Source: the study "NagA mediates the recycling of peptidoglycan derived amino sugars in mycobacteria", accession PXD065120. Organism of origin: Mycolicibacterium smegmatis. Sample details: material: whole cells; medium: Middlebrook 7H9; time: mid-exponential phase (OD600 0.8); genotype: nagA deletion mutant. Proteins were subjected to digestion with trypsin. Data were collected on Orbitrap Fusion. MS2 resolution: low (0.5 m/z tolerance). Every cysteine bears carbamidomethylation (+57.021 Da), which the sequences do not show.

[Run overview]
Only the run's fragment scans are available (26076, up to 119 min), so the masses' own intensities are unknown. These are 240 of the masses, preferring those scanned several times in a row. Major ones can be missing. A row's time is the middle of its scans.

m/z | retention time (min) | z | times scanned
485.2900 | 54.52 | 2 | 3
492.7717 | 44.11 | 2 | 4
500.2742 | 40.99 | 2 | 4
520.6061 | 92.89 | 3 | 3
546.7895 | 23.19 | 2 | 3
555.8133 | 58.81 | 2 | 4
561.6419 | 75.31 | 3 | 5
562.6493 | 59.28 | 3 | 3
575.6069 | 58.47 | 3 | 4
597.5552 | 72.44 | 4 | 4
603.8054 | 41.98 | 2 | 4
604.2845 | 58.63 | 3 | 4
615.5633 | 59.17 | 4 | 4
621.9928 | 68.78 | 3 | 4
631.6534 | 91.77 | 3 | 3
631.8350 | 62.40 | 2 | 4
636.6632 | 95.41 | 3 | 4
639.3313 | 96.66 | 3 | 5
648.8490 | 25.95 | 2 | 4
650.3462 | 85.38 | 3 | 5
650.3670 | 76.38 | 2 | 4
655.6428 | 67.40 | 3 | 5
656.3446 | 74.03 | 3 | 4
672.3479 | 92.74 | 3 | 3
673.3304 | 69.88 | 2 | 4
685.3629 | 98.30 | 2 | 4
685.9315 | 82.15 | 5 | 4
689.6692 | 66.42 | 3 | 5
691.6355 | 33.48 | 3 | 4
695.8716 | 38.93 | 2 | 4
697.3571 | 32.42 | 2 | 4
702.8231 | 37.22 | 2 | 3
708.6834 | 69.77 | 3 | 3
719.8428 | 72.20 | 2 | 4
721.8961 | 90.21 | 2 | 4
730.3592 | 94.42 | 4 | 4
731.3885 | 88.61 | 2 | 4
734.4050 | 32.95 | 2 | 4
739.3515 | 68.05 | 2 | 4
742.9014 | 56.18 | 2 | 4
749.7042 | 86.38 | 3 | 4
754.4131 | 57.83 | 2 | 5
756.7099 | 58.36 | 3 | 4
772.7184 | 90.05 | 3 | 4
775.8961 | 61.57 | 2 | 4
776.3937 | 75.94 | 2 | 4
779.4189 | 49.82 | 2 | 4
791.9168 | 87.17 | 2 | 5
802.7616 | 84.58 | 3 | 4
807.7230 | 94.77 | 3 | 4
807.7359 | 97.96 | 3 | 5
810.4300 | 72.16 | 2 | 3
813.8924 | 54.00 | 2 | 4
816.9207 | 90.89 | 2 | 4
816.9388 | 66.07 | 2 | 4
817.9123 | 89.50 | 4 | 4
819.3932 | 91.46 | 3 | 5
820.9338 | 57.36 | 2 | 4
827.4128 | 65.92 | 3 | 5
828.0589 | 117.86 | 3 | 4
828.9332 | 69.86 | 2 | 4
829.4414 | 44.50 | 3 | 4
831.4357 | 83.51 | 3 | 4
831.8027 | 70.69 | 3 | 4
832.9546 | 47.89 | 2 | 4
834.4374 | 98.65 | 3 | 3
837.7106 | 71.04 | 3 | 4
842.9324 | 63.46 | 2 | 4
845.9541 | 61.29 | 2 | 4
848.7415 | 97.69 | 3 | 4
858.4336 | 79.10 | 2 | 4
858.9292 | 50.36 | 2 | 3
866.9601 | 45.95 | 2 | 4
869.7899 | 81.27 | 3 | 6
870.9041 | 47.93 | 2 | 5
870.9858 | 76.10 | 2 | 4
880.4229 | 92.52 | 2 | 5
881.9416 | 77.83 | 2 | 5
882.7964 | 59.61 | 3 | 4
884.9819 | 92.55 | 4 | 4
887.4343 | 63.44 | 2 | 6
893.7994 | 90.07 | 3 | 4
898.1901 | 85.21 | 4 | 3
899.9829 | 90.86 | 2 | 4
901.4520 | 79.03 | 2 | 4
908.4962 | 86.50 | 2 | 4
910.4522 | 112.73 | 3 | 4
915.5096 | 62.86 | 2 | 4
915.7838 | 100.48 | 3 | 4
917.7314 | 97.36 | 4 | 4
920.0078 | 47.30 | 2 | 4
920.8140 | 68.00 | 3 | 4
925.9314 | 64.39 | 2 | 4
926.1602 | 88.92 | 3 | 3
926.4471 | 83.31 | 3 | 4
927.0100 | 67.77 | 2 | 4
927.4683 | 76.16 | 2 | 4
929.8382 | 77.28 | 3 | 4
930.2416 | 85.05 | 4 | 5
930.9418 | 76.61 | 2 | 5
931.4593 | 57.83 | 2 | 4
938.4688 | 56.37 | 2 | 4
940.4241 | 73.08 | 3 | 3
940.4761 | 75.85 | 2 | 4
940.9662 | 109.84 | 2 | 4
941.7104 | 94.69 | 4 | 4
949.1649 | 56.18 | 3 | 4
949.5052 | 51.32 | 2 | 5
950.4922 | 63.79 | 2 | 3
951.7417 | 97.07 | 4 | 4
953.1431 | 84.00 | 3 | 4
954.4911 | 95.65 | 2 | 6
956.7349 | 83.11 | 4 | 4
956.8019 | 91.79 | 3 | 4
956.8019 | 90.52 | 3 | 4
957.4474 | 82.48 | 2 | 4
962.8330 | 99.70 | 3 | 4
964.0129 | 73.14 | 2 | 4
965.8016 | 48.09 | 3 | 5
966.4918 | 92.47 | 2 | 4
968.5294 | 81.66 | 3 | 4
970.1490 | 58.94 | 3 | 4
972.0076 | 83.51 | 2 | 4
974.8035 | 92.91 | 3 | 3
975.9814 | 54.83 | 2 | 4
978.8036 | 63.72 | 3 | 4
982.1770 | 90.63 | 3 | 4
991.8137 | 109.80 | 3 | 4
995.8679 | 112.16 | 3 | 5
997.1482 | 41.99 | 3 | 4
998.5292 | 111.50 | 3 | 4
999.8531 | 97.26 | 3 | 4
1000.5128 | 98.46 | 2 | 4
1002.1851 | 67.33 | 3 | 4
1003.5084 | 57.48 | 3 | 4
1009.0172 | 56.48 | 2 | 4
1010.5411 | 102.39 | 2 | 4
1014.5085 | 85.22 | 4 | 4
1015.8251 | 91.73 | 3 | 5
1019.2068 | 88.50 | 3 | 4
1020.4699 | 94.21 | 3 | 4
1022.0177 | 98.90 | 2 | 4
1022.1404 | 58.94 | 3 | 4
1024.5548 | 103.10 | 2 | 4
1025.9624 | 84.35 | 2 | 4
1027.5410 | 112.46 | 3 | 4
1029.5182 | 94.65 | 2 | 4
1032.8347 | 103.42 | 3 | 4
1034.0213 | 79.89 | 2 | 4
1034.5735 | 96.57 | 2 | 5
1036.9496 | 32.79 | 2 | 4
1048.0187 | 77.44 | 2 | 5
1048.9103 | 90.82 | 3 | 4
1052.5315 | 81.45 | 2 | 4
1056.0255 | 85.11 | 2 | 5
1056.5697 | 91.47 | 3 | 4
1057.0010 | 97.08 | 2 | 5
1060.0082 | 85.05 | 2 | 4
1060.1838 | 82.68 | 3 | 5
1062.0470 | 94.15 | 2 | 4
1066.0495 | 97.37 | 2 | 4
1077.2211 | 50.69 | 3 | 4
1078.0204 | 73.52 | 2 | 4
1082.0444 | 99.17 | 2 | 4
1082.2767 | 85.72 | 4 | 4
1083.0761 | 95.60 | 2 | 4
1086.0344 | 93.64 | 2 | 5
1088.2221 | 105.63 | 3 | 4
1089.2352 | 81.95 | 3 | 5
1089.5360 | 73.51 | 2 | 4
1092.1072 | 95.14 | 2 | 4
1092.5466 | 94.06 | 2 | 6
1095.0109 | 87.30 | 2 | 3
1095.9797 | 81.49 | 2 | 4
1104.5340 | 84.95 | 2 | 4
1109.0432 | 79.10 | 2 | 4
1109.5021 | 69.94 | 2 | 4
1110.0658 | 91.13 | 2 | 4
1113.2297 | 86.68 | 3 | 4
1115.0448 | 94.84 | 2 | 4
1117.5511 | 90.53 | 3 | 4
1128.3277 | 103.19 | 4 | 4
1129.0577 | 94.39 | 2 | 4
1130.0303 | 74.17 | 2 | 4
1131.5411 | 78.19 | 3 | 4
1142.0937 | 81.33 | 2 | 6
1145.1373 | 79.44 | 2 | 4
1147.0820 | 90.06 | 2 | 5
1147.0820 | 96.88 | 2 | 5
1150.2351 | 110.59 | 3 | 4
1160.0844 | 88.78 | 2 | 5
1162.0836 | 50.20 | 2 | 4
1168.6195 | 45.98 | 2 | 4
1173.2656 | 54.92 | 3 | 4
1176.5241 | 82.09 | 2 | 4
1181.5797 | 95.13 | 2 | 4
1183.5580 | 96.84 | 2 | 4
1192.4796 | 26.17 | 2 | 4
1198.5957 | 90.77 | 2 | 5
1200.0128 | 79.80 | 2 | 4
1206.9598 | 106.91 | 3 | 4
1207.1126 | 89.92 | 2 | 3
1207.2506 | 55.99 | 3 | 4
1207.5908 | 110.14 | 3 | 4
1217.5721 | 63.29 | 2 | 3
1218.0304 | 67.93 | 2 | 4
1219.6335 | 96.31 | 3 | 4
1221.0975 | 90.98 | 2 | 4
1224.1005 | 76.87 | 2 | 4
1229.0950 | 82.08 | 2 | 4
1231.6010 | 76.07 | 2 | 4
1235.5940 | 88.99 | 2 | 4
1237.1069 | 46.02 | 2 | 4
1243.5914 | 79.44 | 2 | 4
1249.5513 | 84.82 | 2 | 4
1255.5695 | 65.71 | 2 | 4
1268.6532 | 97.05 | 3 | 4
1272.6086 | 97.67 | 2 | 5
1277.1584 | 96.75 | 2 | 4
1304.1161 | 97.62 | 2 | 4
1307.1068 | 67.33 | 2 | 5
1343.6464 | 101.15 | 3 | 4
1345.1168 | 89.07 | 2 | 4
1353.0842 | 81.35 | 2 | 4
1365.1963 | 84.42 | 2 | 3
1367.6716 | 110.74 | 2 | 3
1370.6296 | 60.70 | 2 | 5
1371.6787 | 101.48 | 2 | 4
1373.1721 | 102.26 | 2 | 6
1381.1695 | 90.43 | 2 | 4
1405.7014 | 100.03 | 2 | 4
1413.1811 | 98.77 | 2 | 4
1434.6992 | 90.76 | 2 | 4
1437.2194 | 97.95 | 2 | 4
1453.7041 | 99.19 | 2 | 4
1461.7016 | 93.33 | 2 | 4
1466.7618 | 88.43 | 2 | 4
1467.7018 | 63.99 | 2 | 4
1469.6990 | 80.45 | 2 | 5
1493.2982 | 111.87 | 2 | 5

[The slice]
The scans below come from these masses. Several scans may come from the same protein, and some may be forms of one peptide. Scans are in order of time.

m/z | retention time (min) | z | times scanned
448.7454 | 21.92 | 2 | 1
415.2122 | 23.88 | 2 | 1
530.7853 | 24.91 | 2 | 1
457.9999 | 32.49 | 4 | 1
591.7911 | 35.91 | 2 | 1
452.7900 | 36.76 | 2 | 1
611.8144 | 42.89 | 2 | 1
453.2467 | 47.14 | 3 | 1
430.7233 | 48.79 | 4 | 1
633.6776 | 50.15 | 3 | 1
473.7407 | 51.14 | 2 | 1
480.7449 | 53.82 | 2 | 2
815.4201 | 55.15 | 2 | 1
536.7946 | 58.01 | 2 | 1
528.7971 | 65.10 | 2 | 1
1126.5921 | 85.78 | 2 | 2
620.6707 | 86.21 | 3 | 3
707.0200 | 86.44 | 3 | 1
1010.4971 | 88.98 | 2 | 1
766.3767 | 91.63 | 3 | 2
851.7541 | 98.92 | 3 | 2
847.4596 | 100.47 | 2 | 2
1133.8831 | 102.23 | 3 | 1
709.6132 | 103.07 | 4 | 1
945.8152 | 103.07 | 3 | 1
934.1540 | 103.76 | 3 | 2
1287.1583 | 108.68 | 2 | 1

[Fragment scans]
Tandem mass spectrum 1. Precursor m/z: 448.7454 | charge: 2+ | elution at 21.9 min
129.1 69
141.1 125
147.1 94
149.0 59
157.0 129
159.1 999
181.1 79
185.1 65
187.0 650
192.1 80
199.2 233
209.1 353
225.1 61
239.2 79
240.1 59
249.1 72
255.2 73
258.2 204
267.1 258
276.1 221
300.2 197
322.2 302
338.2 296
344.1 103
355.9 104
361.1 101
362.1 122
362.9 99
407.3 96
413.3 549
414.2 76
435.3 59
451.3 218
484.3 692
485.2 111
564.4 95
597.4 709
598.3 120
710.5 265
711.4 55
Call: DALIAHEK
How sure: very high
Ions assigned: y_1 at 147.1; y_2 at 276.1; y_4 at 484.3; y_5 at 597.4; y_6 at 710.5; y_6^2 at 355.9; b_2 at 187.0; b_3 at 300.2; y_1-H2O at 129.1; y_2-H2O at 258.2; a_2 at 159.1; y_3 or b_4 at 413.3; y_4 isotope at 485.2; y_5 isotope at 598.3; y_6 isotope at 711.4

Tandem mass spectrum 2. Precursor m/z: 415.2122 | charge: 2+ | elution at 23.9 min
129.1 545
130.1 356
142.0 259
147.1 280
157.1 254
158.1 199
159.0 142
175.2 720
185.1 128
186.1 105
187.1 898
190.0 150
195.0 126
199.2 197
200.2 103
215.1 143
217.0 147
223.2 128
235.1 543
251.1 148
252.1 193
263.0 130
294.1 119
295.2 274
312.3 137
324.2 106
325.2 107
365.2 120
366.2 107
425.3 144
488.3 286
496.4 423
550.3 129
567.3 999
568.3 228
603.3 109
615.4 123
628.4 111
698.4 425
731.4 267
Call: MMAALHR
How sure: very high
Ions assigned: y_1 at 175.2; y_2 at 312.3; y_3 at 425.3; y_4 at 496.4; y_5 at 567.3; y_6 at 698.4; b_2 at 263.0; y_1-H2O at 157.1; y_2-NH3 at 295.2; a_2 at 235.1; y_5 isotope at 568.3

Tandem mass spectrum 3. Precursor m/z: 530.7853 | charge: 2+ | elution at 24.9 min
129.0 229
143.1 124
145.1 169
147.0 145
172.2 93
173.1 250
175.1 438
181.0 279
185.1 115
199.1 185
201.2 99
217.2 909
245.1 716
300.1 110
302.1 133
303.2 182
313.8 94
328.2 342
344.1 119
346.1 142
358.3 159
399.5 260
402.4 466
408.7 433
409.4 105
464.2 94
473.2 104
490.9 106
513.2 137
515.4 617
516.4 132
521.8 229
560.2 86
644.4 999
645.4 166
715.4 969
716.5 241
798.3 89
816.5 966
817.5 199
Call: DETAELVKR
How sure: very high
Ions assigned: y_1 at 175.1; y_2 at 303.2; y_3 at 402.4; y_4 at 515.4; y_5 at 644.4; y_6 at 715.4; y_6^2 at 358.3; y_7 at 816.5; y_7^2 at 408.7; b_2 at 245.1; b_3 at 346.1; b_3-H2O at 328.2; a_2 at 217.2; precursor-H2O^2 at 521.8; y_4 isotope at 516.4; y_5 isotope at 645.4; y_6 isotope at 716.5; y_7 isotope at 817.5

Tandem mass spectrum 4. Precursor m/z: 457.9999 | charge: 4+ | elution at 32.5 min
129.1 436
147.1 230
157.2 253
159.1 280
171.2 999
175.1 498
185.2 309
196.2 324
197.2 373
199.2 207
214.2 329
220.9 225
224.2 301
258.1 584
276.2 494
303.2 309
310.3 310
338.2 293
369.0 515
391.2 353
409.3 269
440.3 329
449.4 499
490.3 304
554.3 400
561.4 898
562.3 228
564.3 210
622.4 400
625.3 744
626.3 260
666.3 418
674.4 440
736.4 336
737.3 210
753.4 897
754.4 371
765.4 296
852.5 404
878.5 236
Call: VVGDHTVGVLVQANHGAR
How sure: very high
Ions assigned: y_1 at 175.1; y_3 at 303.2; y_4 at 440.3; y_4^2 at 220.9; y_5 at 554.3; y_6 at 625.3; y_7 at 753.4; y_8 at 852.5; y_11^2 at 561.4; b_2 at 199.2; b_8 at 765.4; y_1-H2O at 157.2; b_5-H2O at 490.3; a_2 at 171.2; y_6 isotope at 626.3; y_7 isotope at 754.4

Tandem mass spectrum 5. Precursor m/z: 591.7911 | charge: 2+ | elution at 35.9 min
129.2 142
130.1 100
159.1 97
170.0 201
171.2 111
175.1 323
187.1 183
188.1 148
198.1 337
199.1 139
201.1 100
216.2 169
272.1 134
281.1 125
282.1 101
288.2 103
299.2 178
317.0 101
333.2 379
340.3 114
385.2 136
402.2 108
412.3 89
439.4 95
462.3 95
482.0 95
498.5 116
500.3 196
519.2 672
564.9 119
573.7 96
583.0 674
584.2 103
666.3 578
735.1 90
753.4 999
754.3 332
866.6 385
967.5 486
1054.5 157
Call: QSTLSFGEGTR
How sure: very high
Ions assigned: y_1 at 175.1; y_3 at 333.2; y_4 at 462.3; y_5 at 519.2; y_6 at 666.3; y_7 at 753.4; y_8 at 866.6; y_9 at 967.5; y_10 at 1054.5; b_2 at 216.2; b_3 at 317.0; b_2-H2O at 198.1; b_3-H2O at 299.2; b_4-H2O at 412.3; b_5-NH3 at 500.3; a_4 at 402.2; precursor-H2O^2 at 583.0; y_7 isotope at 754.3

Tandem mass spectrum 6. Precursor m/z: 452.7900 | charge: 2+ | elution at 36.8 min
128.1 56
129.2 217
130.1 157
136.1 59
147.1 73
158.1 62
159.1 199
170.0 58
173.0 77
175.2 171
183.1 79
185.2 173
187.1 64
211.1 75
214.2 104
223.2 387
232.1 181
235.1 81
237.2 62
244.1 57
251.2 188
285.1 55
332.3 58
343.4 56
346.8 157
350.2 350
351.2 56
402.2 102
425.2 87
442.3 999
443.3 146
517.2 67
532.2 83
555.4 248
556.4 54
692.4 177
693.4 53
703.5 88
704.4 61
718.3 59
Call: LVHIPLGR
How sure: very high
Ions assigned: y_1 at 175.2; y_2 at 232.1; y_4 at 442.3; y_5 at 555.4; y_6 at 692.4; y_6^2 at 346.8; b_3 at 350.2; y_1-NH3 at 158.1; y_2-H2O at 214.2; y_4-NH3 at 425.2; b_3-H2O at 332.3; b_4-H2O^2 at 223.2; a_2 at 185.2; b_3 isotope at 351.2; y_4 isotope at 443.3; y_5 isotope at 556.4; y_6 isotope at 693.4

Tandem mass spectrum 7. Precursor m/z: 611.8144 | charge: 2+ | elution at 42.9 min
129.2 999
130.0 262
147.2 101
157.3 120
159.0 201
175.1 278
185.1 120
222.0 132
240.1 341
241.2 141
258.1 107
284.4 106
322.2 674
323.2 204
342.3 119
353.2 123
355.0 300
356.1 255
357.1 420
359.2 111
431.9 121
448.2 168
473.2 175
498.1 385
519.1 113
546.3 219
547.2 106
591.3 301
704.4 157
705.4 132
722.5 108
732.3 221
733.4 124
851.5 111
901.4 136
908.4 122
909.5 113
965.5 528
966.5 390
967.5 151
Call: EKGGFLGPDFR
How sure: very high
Ions assigned: y_1 at 175.1; y_2 at 322.2; y_5 at 591.3; y_6 at 704.4; y_7 at 851.5; y_8 at 908.4; y_9 at 965.5; b_2 at 258.1; b_5 at 519.1; b_9 at 901.4; b_2-H2O at 240.1; y_9 isotope at 966.5

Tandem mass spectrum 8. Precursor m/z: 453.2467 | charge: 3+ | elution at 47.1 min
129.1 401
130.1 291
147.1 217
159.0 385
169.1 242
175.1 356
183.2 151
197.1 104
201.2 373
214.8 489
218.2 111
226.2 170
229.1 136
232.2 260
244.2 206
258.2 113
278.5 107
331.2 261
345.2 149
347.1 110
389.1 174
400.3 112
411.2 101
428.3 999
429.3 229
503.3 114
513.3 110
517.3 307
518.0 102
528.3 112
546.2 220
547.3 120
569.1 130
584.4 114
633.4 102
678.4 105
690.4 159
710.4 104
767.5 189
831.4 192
Call: ERLM(+15.99)IDGVPVGR
How sure: very high
Ions assigned: y_1 at 175.1; y_2 at 232.2; y_3 at 331.2; y_4 at 428.3; y_4^2 at 214.8; y_6 at 584.4; b_4 at 546.2; b_7 at 831.4; y_4-NH3 at 411.2; a_2 at 258.2; y_4 isotope at 429.3

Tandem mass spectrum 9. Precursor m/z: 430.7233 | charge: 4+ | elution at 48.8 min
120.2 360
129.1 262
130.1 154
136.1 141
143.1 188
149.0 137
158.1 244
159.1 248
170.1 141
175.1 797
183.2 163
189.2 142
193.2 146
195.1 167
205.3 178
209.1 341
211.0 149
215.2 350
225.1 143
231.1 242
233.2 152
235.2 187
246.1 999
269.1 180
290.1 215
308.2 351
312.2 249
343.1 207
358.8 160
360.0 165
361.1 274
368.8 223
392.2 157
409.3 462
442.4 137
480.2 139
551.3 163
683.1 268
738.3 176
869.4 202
Call: EEPWNRPLFAAPHR
How sure: very high
Ions assigned: y_1 at 175.1; y_2 at 312.2; y_3 at 409.3; y_3^2 at 205.3; y_4 at 480.2; y_5 at 551.3; y_11^2 at 683.1; y_1-NH3 at 158.1; y_3-NH3 at 392.2; a_2 at 231.1; imm F at 120.2; imm W at 159.1

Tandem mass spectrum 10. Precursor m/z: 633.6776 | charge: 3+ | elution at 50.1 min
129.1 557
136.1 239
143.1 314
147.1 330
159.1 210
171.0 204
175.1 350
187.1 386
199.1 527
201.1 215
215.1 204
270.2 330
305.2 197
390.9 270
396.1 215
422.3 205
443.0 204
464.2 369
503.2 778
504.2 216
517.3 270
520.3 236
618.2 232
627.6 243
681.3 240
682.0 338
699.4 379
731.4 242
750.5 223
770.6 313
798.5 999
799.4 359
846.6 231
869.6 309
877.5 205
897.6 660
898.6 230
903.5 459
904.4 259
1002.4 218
Call: LRAEGATVVVGDIDPTTGK
How sure: very high
Ions assigned: y_1 at 147.1; y_3 at 305.2; y_5 at 503.2; y_6 at 618.2; y_7 at 731.4; y_8 at 846.6; y_9 at 903.5; y_10 at 1002.4; b_2 at 270.2; b_2^2 at 136.1; b_3^2 at 171.0; b_7 at 699.4; b_8 at 798.5; b_9 at 897.6; y_1-H2O at 129.1; y_2-NH3 at 187.1; b_7-H2O at 681.3; y_5 isotope at 504.2; b_8 isotope at 799.4; b_9 isotope at 898.6; y_9 isotope at 904.4

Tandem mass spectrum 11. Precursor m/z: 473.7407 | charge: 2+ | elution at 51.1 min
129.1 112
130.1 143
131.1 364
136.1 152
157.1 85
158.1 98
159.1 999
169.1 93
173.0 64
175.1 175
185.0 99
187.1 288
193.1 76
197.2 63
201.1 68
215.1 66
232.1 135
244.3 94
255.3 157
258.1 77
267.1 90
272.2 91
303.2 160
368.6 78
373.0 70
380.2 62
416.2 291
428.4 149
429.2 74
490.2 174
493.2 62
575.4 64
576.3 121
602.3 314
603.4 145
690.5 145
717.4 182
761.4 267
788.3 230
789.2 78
Call: SAADWLAGR
How sure: very high
Ions assigned: y_1 at 175.1; y_2 at 232.1; y_3 at 303.2; y_4 at 416.2; y_5 at 602.3; y_6 at 717.4; y_7 at 788.3; y_1-H2O at 157.1; y_1-NH3 at 158.1; y_2-NH3 at 215.1; a_2 at 131.1; y_5 isotope at 603.4; y_7 isotope at 789.2

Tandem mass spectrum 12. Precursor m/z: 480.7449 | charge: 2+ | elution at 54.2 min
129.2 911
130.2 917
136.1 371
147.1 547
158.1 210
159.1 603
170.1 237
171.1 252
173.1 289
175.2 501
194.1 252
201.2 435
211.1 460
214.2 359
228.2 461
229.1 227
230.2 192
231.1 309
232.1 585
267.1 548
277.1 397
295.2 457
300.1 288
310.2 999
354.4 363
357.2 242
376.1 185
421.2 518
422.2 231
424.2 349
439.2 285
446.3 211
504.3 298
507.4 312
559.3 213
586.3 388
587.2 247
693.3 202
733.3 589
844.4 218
Call: VQFFEYK
How sure: very high
Ions assigned: y_1 at 147.1; y_2 at 310.2; y_3 at 439.2; y_4 at 586.3; y_5 at 733.3; b_2 at 228.2; y_1-H2O at 129.2; y_6-NH3 at 844.4; b_2-NH3 at 211.1; b_3-H2O at 357.2; b_4-H2O at 504.3; imm Y at 136.1

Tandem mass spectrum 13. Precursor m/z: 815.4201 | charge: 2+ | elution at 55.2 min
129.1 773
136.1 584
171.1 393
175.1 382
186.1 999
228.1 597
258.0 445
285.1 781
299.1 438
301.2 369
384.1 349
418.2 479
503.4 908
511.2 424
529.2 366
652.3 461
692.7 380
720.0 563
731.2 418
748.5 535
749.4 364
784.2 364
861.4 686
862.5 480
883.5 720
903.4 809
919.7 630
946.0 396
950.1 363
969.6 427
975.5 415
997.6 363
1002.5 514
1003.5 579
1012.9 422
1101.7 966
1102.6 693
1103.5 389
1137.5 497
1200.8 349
Compared with scan 10, the neutral mass is about 269.19 Da lighter. Shared peaks include that scan's y_5, y_9 and y_10. Shifted by that mass: that scan's b_8 to 529.2 (b_6 here).
Call: AEGATVVVGDIDPTTGK
How sure: very high
Ions assigned: y_5 at 503.4; y_9 at 903.4; y_10 at 1002.5; y_11 at 1101.7; y_12 at 1200.8; b_3 at 258.0; b_6 at 529.2; y_1-H2O at 129.1; y_2-H2O at 186.1; b_6-H2O at 511.2; y_11 isotope at 1102.6

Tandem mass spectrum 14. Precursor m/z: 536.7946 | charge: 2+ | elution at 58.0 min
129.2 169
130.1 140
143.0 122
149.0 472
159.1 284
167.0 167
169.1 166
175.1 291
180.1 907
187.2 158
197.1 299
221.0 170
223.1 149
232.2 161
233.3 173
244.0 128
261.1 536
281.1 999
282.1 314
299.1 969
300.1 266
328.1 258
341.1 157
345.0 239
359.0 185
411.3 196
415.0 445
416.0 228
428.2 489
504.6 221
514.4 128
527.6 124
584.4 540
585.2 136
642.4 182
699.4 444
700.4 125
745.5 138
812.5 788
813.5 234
Against scan 8, the neutral mass is about 285.14 Da lighter. The peaks in common include scan 8's y_1, y_2, y_4 and y_6. Shifted by that mass: that scan's b_4 to 261.1 (b_2 here).
Call: LM(+15.99)IDGVPVGR
How sure: very high
Ions assigned: y_1 at 175.1; y_2 at 232.2; y_4 at 428.2; y_6 at 584.4; y_7 at 699.4; y_8 at 812.5; b_2 at 261.1; y_4-NH3 at 411.3; a_2 at 233.3; y_6 isotope at 585.2; y_7 isotope at 700.4; y_8 isotope at 813.5

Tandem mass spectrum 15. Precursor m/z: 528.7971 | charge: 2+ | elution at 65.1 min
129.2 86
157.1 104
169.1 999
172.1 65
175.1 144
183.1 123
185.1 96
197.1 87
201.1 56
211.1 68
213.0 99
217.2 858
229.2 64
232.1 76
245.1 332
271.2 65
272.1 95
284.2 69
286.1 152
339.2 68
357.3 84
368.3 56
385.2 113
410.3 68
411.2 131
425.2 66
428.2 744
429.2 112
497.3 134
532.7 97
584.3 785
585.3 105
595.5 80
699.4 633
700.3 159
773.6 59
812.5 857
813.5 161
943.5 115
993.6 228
Against scan 14, this peptide measures about 15.99 Da lighter. The peaks in common include scan 14's y_1, y_2, y_4, y_6, y_7 and y_8. Moved by the same mass: scan 14's b_2 to 245.1.
Call: LMIDGVPVGR
How sure: very high
Ions assigned: y_1 at 175.1; y_2 at 232.1; y_4 at 428.2; y_6 at 584.3; y_7 at 699.4; y_8 at 812.5; y_9 at 943.5; b_2 at 245.1; y_1-H2O at 157.1; y_4-H2O at 410.3; y_4-NH3 at 411.2; a_2 at 217.2; y_4 isotope at 429.2; y_6 isotope at 585.3; y_7 isotope at 700.3; y_8 isotope at 813.5

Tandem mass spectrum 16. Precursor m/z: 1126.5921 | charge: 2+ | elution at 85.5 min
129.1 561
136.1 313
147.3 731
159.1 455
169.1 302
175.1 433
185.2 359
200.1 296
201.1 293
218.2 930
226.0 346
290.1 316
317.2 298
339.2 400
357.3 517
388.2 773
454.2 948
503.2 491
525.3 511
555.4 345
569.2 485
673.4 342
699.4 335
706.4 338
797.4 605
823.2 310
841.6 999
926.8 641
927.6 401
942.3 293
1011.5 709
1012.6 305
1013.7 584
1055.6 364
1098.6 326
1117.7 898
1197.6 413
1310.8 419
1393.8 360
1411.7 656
Call: EARPDIDVDSVLTPAGLDAVAK
How sure: very high
Ions assigned: y_1 at 147.3; y_2 at 218.2; y_3 at 317.2; y_4 at 388.2; y_5 at 503.2; y_7 at 673.4; y_9 at 841.6; y_10 at 942.3; y_11 at 1055.6; b_3 at 357.3; b_4 at 454.2; b_5 at 569.2; b_7 at 797.4; b_9 at 1011.5; b_10 at 1098.6; b_11 at 1197.6; b_12 at 1310.8; b_13 at 1411.7; b_13^2 at 706.4; y_1-H2O at 129.1; y_2-H2O at 200.1; b_3-H2O at 339.2; precursor-H2O^2 at 1117.7; b_9 isotope at 1012.6

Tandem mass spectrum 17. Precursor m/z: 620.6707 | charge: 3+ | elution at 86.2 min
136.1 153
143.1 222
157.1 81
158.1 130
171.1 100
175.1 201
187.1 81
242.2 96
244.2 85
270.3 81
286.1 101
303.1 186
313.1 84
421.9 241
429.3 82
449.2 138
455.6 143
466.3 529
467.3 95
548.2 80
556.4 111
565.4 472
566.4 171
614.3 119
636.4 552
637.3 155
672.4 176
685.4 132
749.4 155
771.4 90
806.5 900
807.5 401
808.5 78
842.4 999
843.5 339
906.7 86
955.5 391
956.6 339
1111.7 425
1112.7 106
Call: AVGRDDLDLVGLAVYAGR
How sure: very high
Ions assigned: y_1 at 175.1; y_3 at 303.1; y_4 at 466.3; y_5 at 565.4; y_6 at 636.4; y_7 at 749.4; y_8 at 806.5; b_2 at 171.1; b_6 at 614.3; b_8 at 842.4; b_8^2 at 421.9; b_9 at 955.5; b_11 at 1111.7; b_11^2 at 556.4; y_1-H2O at 157.1; y_1-NH3 at 158.1; y_3-NH3 at 286.1; y_4-NH3 at 449.2; y_13-H2O^2 at 672.4; a_2 at 143.1; imm Y at 136.1; y_4 isotope at 467.3; y_5 isotope at 566.4; y_6 isotope at 637.3; y_8 isotope at 807.5; b_11 isotope at 1112.7

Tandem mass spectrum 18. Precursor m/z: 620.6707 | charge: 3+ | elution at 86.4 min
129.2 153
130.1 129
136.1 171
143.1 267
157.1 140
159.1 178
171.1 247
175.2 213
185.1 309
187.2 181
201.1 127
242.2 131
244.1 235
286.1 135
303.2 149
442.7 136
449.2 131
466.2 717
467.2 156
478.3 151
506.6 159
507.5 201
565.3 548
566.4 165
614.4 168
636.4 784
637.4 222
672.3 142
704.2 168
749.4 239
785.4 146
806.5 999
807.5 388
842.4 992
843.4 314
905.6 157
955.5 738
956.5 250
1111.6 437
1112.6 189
Same precursor as scan 17 and at about the same time. Shared peaks include scan 17's b_11, y_1, y_3, y_4, y_5, y_6, y_7 and y_8.
Call: AVGRDDLDLVGLAVYAGR
How sure: very high
Ions assigned: y_1 at 175.2; y_3 at 303.2; y_4 at 466.2; y_5 at 565.3; y_6 at 636.4; y_7 at 749.4; y_8 at 806.5; y_9 at 905.6; b_2 at 171.1; b_6 at 614.4; b_8 at 842.4; b_9 at 955.5; b_9^2 at 478.3; b_11 at 1111.6; y_1-H2O at 157.1; y_3-NH3 at 286.1; y_4-NH3 at 449.2; a_2 at 143.1; imm Y at 136.1; y_4 isotope at 467.2; y_5 isotope at 566.4; y_6 isotope at 637.4; y_8 isotope at 807.5; b_8 isotope at 843.4; b_9 isotope at 956.5; b_11 isotope at 1112.6

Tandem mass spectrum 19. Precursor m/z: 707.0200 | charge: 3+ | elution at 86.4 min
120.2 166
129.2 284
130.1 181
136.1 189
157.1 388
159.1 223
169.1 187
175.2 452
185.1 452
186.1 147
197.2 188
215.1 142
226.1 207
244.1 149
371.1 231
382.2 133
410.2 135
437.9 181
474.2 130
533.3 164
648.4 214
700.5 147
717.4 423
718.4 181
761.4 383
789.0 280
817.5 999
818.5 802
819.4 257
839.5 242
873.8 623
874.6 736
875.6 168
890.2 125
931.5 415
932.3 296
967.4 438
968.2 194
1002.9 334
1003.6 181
Call: VGSPTFGQWDAVLLDDKDR
How sure: very high
Ions assigned: y_1 at 175.2; y_4 at 533.3; y_5 at 648.4; y_6 at 761.4; y_7 at 874.6; y_7^2 at 437.9; y_14^2 at 839.5; y_15^2 at 890.2; b_2 at 157.1; b_3 at 244.1; b_3-H2O at 226.1; a_2 at 129.2; imm F at 120.2; imm W at 159.1; y_7 isotope at 875.6

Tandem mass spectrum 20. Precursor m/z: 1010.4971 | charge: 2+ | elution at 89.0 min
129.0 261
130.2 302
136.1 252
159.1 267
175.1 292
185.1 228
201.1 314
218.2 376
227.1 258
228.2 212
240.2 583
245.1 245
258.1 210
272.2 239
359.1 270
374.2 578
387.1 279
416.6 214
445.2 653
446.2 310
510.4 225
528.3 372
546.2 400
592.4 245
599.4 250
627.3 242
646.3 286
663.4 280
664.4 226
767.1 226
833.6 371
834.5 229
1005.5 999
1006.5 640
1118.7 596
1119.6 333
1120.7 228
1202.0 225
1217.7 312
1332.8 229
Call: GTVEGDEDVIGDGIAFAGVAK
How sure: very high
Ions assigned: y_2 at 218.2; y_4 at 374.2; y_5 at 445.2; y_6 at 592.4; y_7 at 663.4; y_9 at 833.6; y_11 at 1005.5; y_12 at 1118.7; y_13 at 1217.7; y_14 at 1332.8; b_2 at 159.1; b_3 at 258.1; b_4 at 387.1; y_1-H2O at 129.0; y_2-NH3 at 201.1; a_4 at 359.1; y_9 isotope at 834.5; y_11 isotope at 1006.5; y_12 isotope at 1119.6

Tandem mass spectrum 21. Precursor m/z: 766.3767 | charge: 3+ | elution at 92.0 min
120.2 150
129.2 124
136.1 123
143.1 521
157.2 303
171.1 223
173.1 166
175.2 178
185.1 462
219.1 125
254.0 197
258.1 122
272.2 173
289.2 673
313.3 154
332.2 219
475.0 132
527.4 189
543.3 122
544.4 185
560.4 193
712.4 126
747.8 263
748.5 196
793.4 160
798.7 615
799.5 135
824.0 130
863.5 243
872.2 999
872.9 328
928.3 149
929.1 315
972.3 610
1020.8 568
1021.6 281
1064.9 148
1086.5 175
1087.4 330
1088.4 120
Call: GLSPSIFTAELFSTGNDRDNR
How sure: very high
Ions assigned: y_1 at 175.2; y_2 at 289.2; y_4 at 560.4; y_12^2 at 712.4; y_14^2 at 798.7; y_15^2 at 872.2; y_17^2 at 972.3; y_18^2 at 1020.8; b_2 at 171.1; b_3 at 258.1; y_1-H2O at 157.2; y_2-NH3 at 272.2; y_4-NH3 at 543.3; a_2 at 143.1; y_13^2 or y_20^3 at 747.8; imm F at 120.2

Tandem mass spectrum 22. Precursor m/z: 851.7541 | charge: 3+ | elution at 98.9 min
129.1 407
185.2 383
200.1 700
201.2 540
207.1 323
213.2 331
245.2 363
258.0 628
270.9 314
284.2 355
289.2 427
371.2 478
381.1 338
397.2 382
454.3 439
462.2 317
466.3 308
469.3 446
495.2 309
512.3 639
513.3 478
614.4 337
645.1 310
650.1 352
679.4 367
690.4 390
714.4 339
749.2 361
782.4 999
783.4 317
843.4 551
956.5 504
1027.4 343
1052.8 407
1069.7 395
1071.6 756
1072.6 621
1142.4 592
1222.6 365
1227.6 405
Call: AETLCKPQLDAALAGMTPTDFFR
How sure: high
Ions assigned: y_3 at 469.3; y_6 at 782.4; y_9 at 1071.6; y_10 at 1142.4; b_11 at 1227.6; b_11^2 at 614.4; b_12^2 at 650.1; y_6 isotope at 783.4; y_9 isotope at 1072.6

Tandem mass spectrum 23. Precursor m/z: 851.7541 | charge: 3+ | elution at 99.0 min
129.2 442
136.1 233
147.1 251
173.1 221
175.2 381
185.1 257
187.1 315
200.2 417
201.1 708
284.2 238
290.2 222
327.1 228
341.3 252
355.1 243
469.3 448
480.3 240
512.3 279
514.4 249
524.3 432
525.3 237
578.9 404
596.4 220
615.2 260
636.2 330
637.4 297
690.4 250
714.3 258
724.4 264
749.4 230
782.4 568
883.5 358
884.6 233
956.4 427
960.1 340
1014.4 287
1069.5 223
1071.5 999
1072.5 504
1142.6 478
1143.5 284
The same precursor as scan 22 and at about the same time. Recurring here: scan 22's y_3, y_6, y_9 and y_10.
Call: AETLCKPQLDAALAGMTPTDFFR
How sure: high
Ions assigned: y_1 at 175.2; y_3 at 469.3; y_6 at 782.4; y_7 at 883.5; y_8 at 1014.4; y_9 at 1071.5; y_10 at 1142.6; b_2 at 201.1; b_10^2 at 578.9; y_13-H2O^2 at 690.4; b_3-H2O at 284.2; a_2 at 173.1; y_7 isotope at 884.6; y_9 isotope at 1072.5; y_10 isotope at 1143.5

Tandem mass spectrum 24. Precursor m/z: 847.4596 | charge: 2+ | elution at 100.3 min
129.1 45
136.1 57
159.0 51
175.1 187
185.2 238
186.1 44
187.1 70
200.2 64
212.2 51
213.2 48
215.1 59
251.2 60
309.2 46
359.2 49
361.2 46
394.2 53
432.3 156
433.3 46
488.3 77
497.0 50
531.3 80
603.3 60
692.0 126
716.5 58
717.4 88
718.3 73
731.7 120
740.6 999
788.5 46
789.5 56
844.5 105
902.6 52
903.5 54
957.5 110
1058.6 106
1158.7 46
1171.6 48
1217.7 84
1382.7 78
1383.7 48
Call: DVPPNLTLQLDEALR
How sure: very high
Ions assigned: y_1 at 175.1; y_3 at 359.2; y_4 at 488.3; y_5 at 603.3; y_6 at 716.5; y_7 at 844.5; y_8 at 957.5; y_9 at 1058.6; y_10 at 1171.6; y_12 at 1382.7; y_12^2 at 692.0; y_13^2 at 740.6; b_2 at 215.1; y_13-H2O^2 at 731.7; a_2 at 187.1; y_12 isotope at 1383.7

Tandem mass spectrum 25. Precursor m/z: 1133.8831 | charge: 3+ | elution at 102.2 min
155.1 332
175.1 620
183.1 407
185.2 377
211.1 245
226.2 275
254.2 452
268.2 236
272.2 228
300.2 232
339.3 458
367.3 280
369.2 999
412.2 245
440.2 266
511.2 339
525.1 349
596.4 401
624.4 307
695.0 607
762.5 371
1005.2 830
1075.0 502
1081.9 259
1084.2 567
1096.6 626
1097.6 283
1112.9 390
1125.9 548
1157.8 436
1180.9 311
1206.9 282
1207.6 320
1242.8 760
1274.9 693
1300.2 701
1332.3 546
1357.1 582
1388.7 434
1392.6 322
Call: LPGVDAALDAYM(+15.99)GTPTSGYDRPIFLGVGMQDR
How sure: high
Ions assigned: y_1 at 175.1; y_7 at 762.5; y_12^2 at 695.0; y_18^2 at 1005.2; y_20^2 at 1084.2; y_21^2 at 1157.8; y_23^2 at 1274.9; y_24^2 at 1332.3; y_31^3 at 1096.6; b_2 at 211.1; b_3 at 268.2; b_4 at 367.3; b_7 at 624.4; y_2-H2O at 272.2; a_2 at 183.1; y_12 or y_25^2 at 1388.7

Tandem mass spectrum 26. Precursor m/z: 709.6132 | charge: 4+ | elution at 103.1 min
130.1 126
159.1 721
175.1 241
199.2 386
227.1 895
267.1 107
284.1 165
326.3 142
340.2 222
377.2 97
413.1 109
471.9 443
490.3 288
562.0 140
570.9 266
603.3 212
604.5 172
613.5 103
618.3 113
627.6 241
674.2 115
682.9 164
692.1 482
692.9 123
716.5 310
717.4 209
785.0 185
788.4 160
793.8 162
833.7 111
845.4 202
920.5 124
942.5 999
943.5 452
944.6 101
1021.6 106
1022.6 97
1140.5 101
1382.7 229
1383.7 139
Call: EHTVRPTDFGIEWPEVPELILSDR
How sure: very high
Ions assigned: y_1 at 175.1; y_3 at 377.2; y_4 at 490.3; y_5 at 603.3; y_6 at 716.5; y_7 at 845.4; y_8 at 942.5; y_8^2 at 471.9; b_2 at 267.1; b_10 at 1140.5; b_10^2 at 570.9; b_11^2 at 627.6; b_12 at 1382.7; b_12^2 at 692.1; b_13^2 at 785.0; b_14^2 at 833.7; b_12-H2O^2 at 682.9; a_3 at 340.2; imm W at 159.1; y_8 isotope at 943.5; b_12 isotope at 1383.7

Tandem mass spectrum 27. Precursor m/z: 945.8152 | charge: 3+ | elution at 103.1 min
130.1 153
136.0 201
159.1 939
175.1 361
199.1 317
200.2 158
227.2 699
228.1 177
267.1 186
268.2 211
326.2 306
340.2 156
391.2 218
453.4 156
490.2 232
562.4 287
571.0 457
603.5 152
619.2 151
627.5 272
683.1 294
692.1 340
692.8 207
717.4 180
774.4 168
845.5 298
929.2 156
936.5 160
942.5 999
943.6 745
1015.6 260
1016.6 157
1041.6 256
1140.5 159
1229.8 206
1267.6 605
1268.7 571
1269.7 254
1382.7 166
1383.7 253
The same neutral mass as scan 26, at another charge and at about the same time. Shared peaks include that scan's b_11^2, b_12, b_12^2, y_1, y_4, y_5, y_7 and y_8.
Call: EHTVRPTDFGIEWPEVPELILSDR
How sure: very high
Ions assigned: y_1 at 175.1; y_4 at 490.2; y_5 at 603.5; y_7 at 845.5; y_8 at 942.5; y_9 at 1041.6; y_11 at 1267.6; b_2 at 267.1; b_8 at 936.5; b_10 at 1140.5; b_10^2 at 571.0; b_11^2 at 627.5; b_12 at 1382.7; b_12^2 at 692.1; b_12-H2O^2 at 683.1; a_3 at 340.2; imm W at 159.1; y_8 isotope at 943.6; y_11 isotope at 1268.7

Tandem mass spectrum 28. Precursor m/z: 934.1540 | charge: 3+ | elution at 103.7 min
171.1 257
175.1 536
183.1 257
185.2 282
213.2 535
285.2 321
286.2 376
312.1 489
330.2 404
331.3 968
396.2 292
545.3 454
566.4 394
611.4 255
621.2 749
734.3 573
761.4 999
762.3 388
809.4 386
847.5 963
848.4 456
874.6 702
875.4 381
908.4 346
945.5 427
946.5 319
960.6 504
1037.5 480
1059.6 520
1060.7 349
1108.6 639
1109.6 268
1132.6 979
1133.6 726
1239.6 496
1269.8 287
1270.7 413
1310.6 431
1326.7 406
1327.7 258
Call: ARDYDIIIGDLQTGPLNAITDVDGVR
How sure: very high
Ions assigned: y_1 at 175.1; y_3 at 331.3; y_5 at 545.3; y_7 at 761.4; y_8 at 874.6; y_9 at 945.5; y_10 at 1059.6; y_12 at 1269.8; y_13 at 1326.7; b_5 at 621.2; b_6 at 734.3; b_7 at 847.5; b_8 at 960.6; b_10 at 1132.6; y_7 isotope at 762.3; b_7 isotope at 848.4; y_8 isotope at 875.4; y_9 isotope at 946.5; y_10 isotope at 1060.7; b_10 isotope at 1133.6; y_13 isotope at 1327.7

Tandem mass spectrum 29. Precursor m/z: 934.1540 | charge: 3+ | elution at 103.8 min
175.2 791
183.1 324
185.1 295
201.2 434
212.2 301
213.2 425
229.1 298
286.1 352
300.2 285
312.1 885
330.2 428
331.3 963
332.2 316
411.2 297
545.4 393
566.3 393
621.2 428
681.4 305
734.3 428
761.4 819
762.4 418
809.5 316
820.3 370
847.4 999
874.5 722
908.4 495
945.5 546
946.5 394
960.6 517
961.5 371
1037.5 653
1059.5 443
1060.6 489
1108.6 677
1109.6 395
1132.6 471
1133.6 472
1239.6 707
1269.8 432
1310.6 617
The same precursor as scan 28 and at about the same time. The peaks in common include that scan's y_1, y_3, y_5, y_7, y_8, y_9, y_10 and y_12.
Call: ARDYDIIIGDLQTGPLNAITDVDGVR
How sure: very high
Ions assigned: y_1 at 175.2; y_3 at 331.3; y_5 at 545.4; y_7 at 761.4; y_8 at 874.5; y_9 at 945.5; y_10 at 1059.5; y_12 at 1269.8; b_5 at 621.2; b_6 at 734.3; b_7 at 847.4; b_8 at 960.6; b_10 at 1132.6; y_7 isotope at 762.4; y_9 isotope at 946.5; b_8 isotope at 961.5

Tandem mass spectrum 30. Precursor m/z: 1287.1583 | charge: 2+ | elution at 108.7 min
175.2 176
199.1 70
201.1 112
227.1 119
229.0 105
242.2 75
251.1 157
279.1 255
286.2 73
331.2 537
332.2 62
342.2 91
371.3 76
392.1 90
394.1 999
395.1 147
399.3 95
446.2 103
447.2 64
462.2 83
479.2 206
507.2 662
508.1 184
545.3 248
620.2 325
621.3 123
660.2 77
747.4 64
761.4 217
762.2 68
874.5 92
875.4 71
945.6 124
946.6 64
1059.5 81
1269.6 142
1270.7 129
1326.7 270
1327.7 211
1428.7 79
Against scan 28, the neutral mass is about 227.14 Da lighter. Shared peaks include that scan's y_3, y_5, y_7, y_8, y_9, y_10, y_12 and y_13. Moved by the same mass: scan 28's b_5 to 394.1 (b_3 here), b_6 to 507.2 (b_4 here), b_7 to 620.2 (b_5 here).
Call: DYDIIIGDLQTGPLNAITDVDGVR
How sure: very high
Ions assigned: y_1 at 175.2; y_3 at 331.2; y_4 at 446.2; y_5 at 545.3; y_6 at 660.2; y_7 at 761.4; y_8 at 874.5; y_9 at 945.6; y_10 at 1059.5; y_12 at 1269.6; y_13 at 1326.7; b_2 at 279.1; b_3 at 394.1; b_4 at 507.2; b_5 at 620.2; a_2 at 251.1; a_4 at 479.2; b_3 isotope at 395.1; b_4 isotope at 508.1; b_5 isotope at 621.3; y_9 isotope at 946.6; y_12 isotope at 1270.7; y_13 isotope at 1327.7

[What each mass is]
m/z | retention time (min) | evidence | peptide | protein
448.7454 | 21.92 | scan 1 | DALIAHEK | D-aminopeptidase (A0QU64)
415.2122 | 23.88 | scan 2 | MMAALHR | Phosphoglycerate mutase (I7G4H8)
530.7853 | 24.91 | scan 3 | DETAELVKR | D-aminopeptidase (A0QU64)
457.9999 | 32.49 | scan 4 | VVGDHTVGVLVQANHGAR | D-aminopeptidase (A0QU64)
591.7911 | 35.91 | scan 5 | QSTLSFGEGTR | NADH ubiquinone oxidoreductase 20 kDa subunit (I7G634)
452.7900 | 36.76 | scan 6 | LVHIPLGR | Short chain dehydrogenase (A0QVJ7)
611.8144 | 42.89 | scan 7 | EKGGFLGPDFR | NADH ubiquinone oxidoreductase 20 kDa subunit (I7G634)
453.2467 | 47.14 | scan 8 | ERLM(+15.99)IDGVPVGR | D-aminopeptidase (A0QU64)
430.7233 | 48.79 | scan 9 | EEPWNRPLFAAPHR | D-aminopeptidase (A0QU64)
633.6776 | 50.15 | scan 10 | LRAEGATVVVGDIDPTTGK | Short chain dehydrogenase (A0QVJ7)
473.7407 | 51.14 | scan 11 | SAADWLAGR | Phosphoglycerate mutase (I7G4H8)
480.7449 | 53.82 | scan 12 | VQFFEYK | NADH ubiquinone oxidoreductase 20 kDa subunit (I7G634)
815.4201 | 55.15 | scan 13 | AEGATVVVGDIDPTTGK | Short chain dehydrogenase (A0QVJ7)
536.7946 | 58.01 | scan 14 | LM(+15.99)IDGVPVGR | D-aminopeptidase (A0QU64)
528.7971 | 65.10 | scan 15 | LMIDGVPVGR | D-aminopeptidase (A0QU64)
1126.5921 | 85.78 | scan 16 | EARPDIDVDSVLTPAGLDAVAK | Secretory lipase (I7G6E2)
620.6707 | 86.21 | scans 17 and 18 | AVGRDDLDLVGLAVYAGR | DUF2000 domain-containing protein (A0QVI8)
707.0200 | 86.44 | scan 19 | VGSPTFGQWDAVLLDDKDR | rmlC
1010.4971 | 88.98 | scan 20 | GTVEGDEDVIGDGIAFAGVAK | SUF system FeS assembly protein (I7G8I2)
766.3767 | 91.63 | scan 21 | GLSPSIFTAELFSTGNDRDNR | DUF2000 domain-containing protein (A0QVI8)
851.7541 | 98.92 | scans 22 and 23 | AETLCKPQLDAALAGMTPTDFFR | Secretory lipase (I7G6E2)
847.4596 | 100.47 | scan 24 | DVPPNLTLQLDEALR | Secretory lipase (I7G6E2)
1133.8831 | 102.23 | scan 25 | LPGVDAALDAYM(+15.99)GTPTSGYDRPIFLGVGMQDR | Secretory lipase (I7G6E2)
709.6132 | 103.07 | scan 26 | EHTVRPTDFGIEWPEVPELILSDR | rmlC
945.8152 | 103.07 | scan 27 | EHTVRPTDFGIEWPEVPELILSDR | rmlC
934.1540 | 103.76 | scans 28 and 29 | ARDYDIIIGDLQTGPLNAITDVDGVR | D-aminopeptidase (A0QU64)
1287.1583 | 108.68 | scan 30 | DYDIIIGDLQTGPLNAITDVDGVR | D-aminopeptidase (A0QU64)

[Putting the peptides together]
- Scans 1, 3, 4, 8, 9, 14, 15, 28, 29 and 30: 8 peptides of D-aminopeptidase (MSMEG_2092, A0QU64). These scans cover residues 4-29, 60-73, 109-116, 189-218 and 352-360 of its 367 residues.
- Scans 2 and 11: 2 peptides of Phosphoglycerate mutase (MSMEI_0944, I7G4H8). These scans cover residues 39-47 and 128-134 of its 202 residues.
- Scans 5, 7 and 12: 3 peptides of NADH ubiquinone oxidoreductase 20 kDa subunit (MSMEI_2206, I7G634). These scans cover residues 138-148 and 206-223 of its 323 residues.
- Scans 6, 10 and 13: 3 peptides of Short chain dehydrogenase (MSMEG_2598, A0QVJ7). These scans cover residues 29-47 and 209-216 of its 257 residues.
- Scans 16, 22, 23, 24 and 25: 4 peptides of Secretory lipase (MSMEI_2321, I7G6E2). These scans cover residues 263-307 and 313-359 of its 397 residues.
- Scans 17, 18 and 21: 2 peptides of DUF2000 domain-containing protein (MSMEG_2589, A0QVI8). These scans cover residues 80-100 and 105-122 of its 136 residues.
- Scans 19, 26 and 27: 2 peptides of dTDP-4-dehydrorhamnose 3,5-epimerase (rmlC, A0QSK5). These scans cover residues 90-108 and 143-166 of its 201 residues.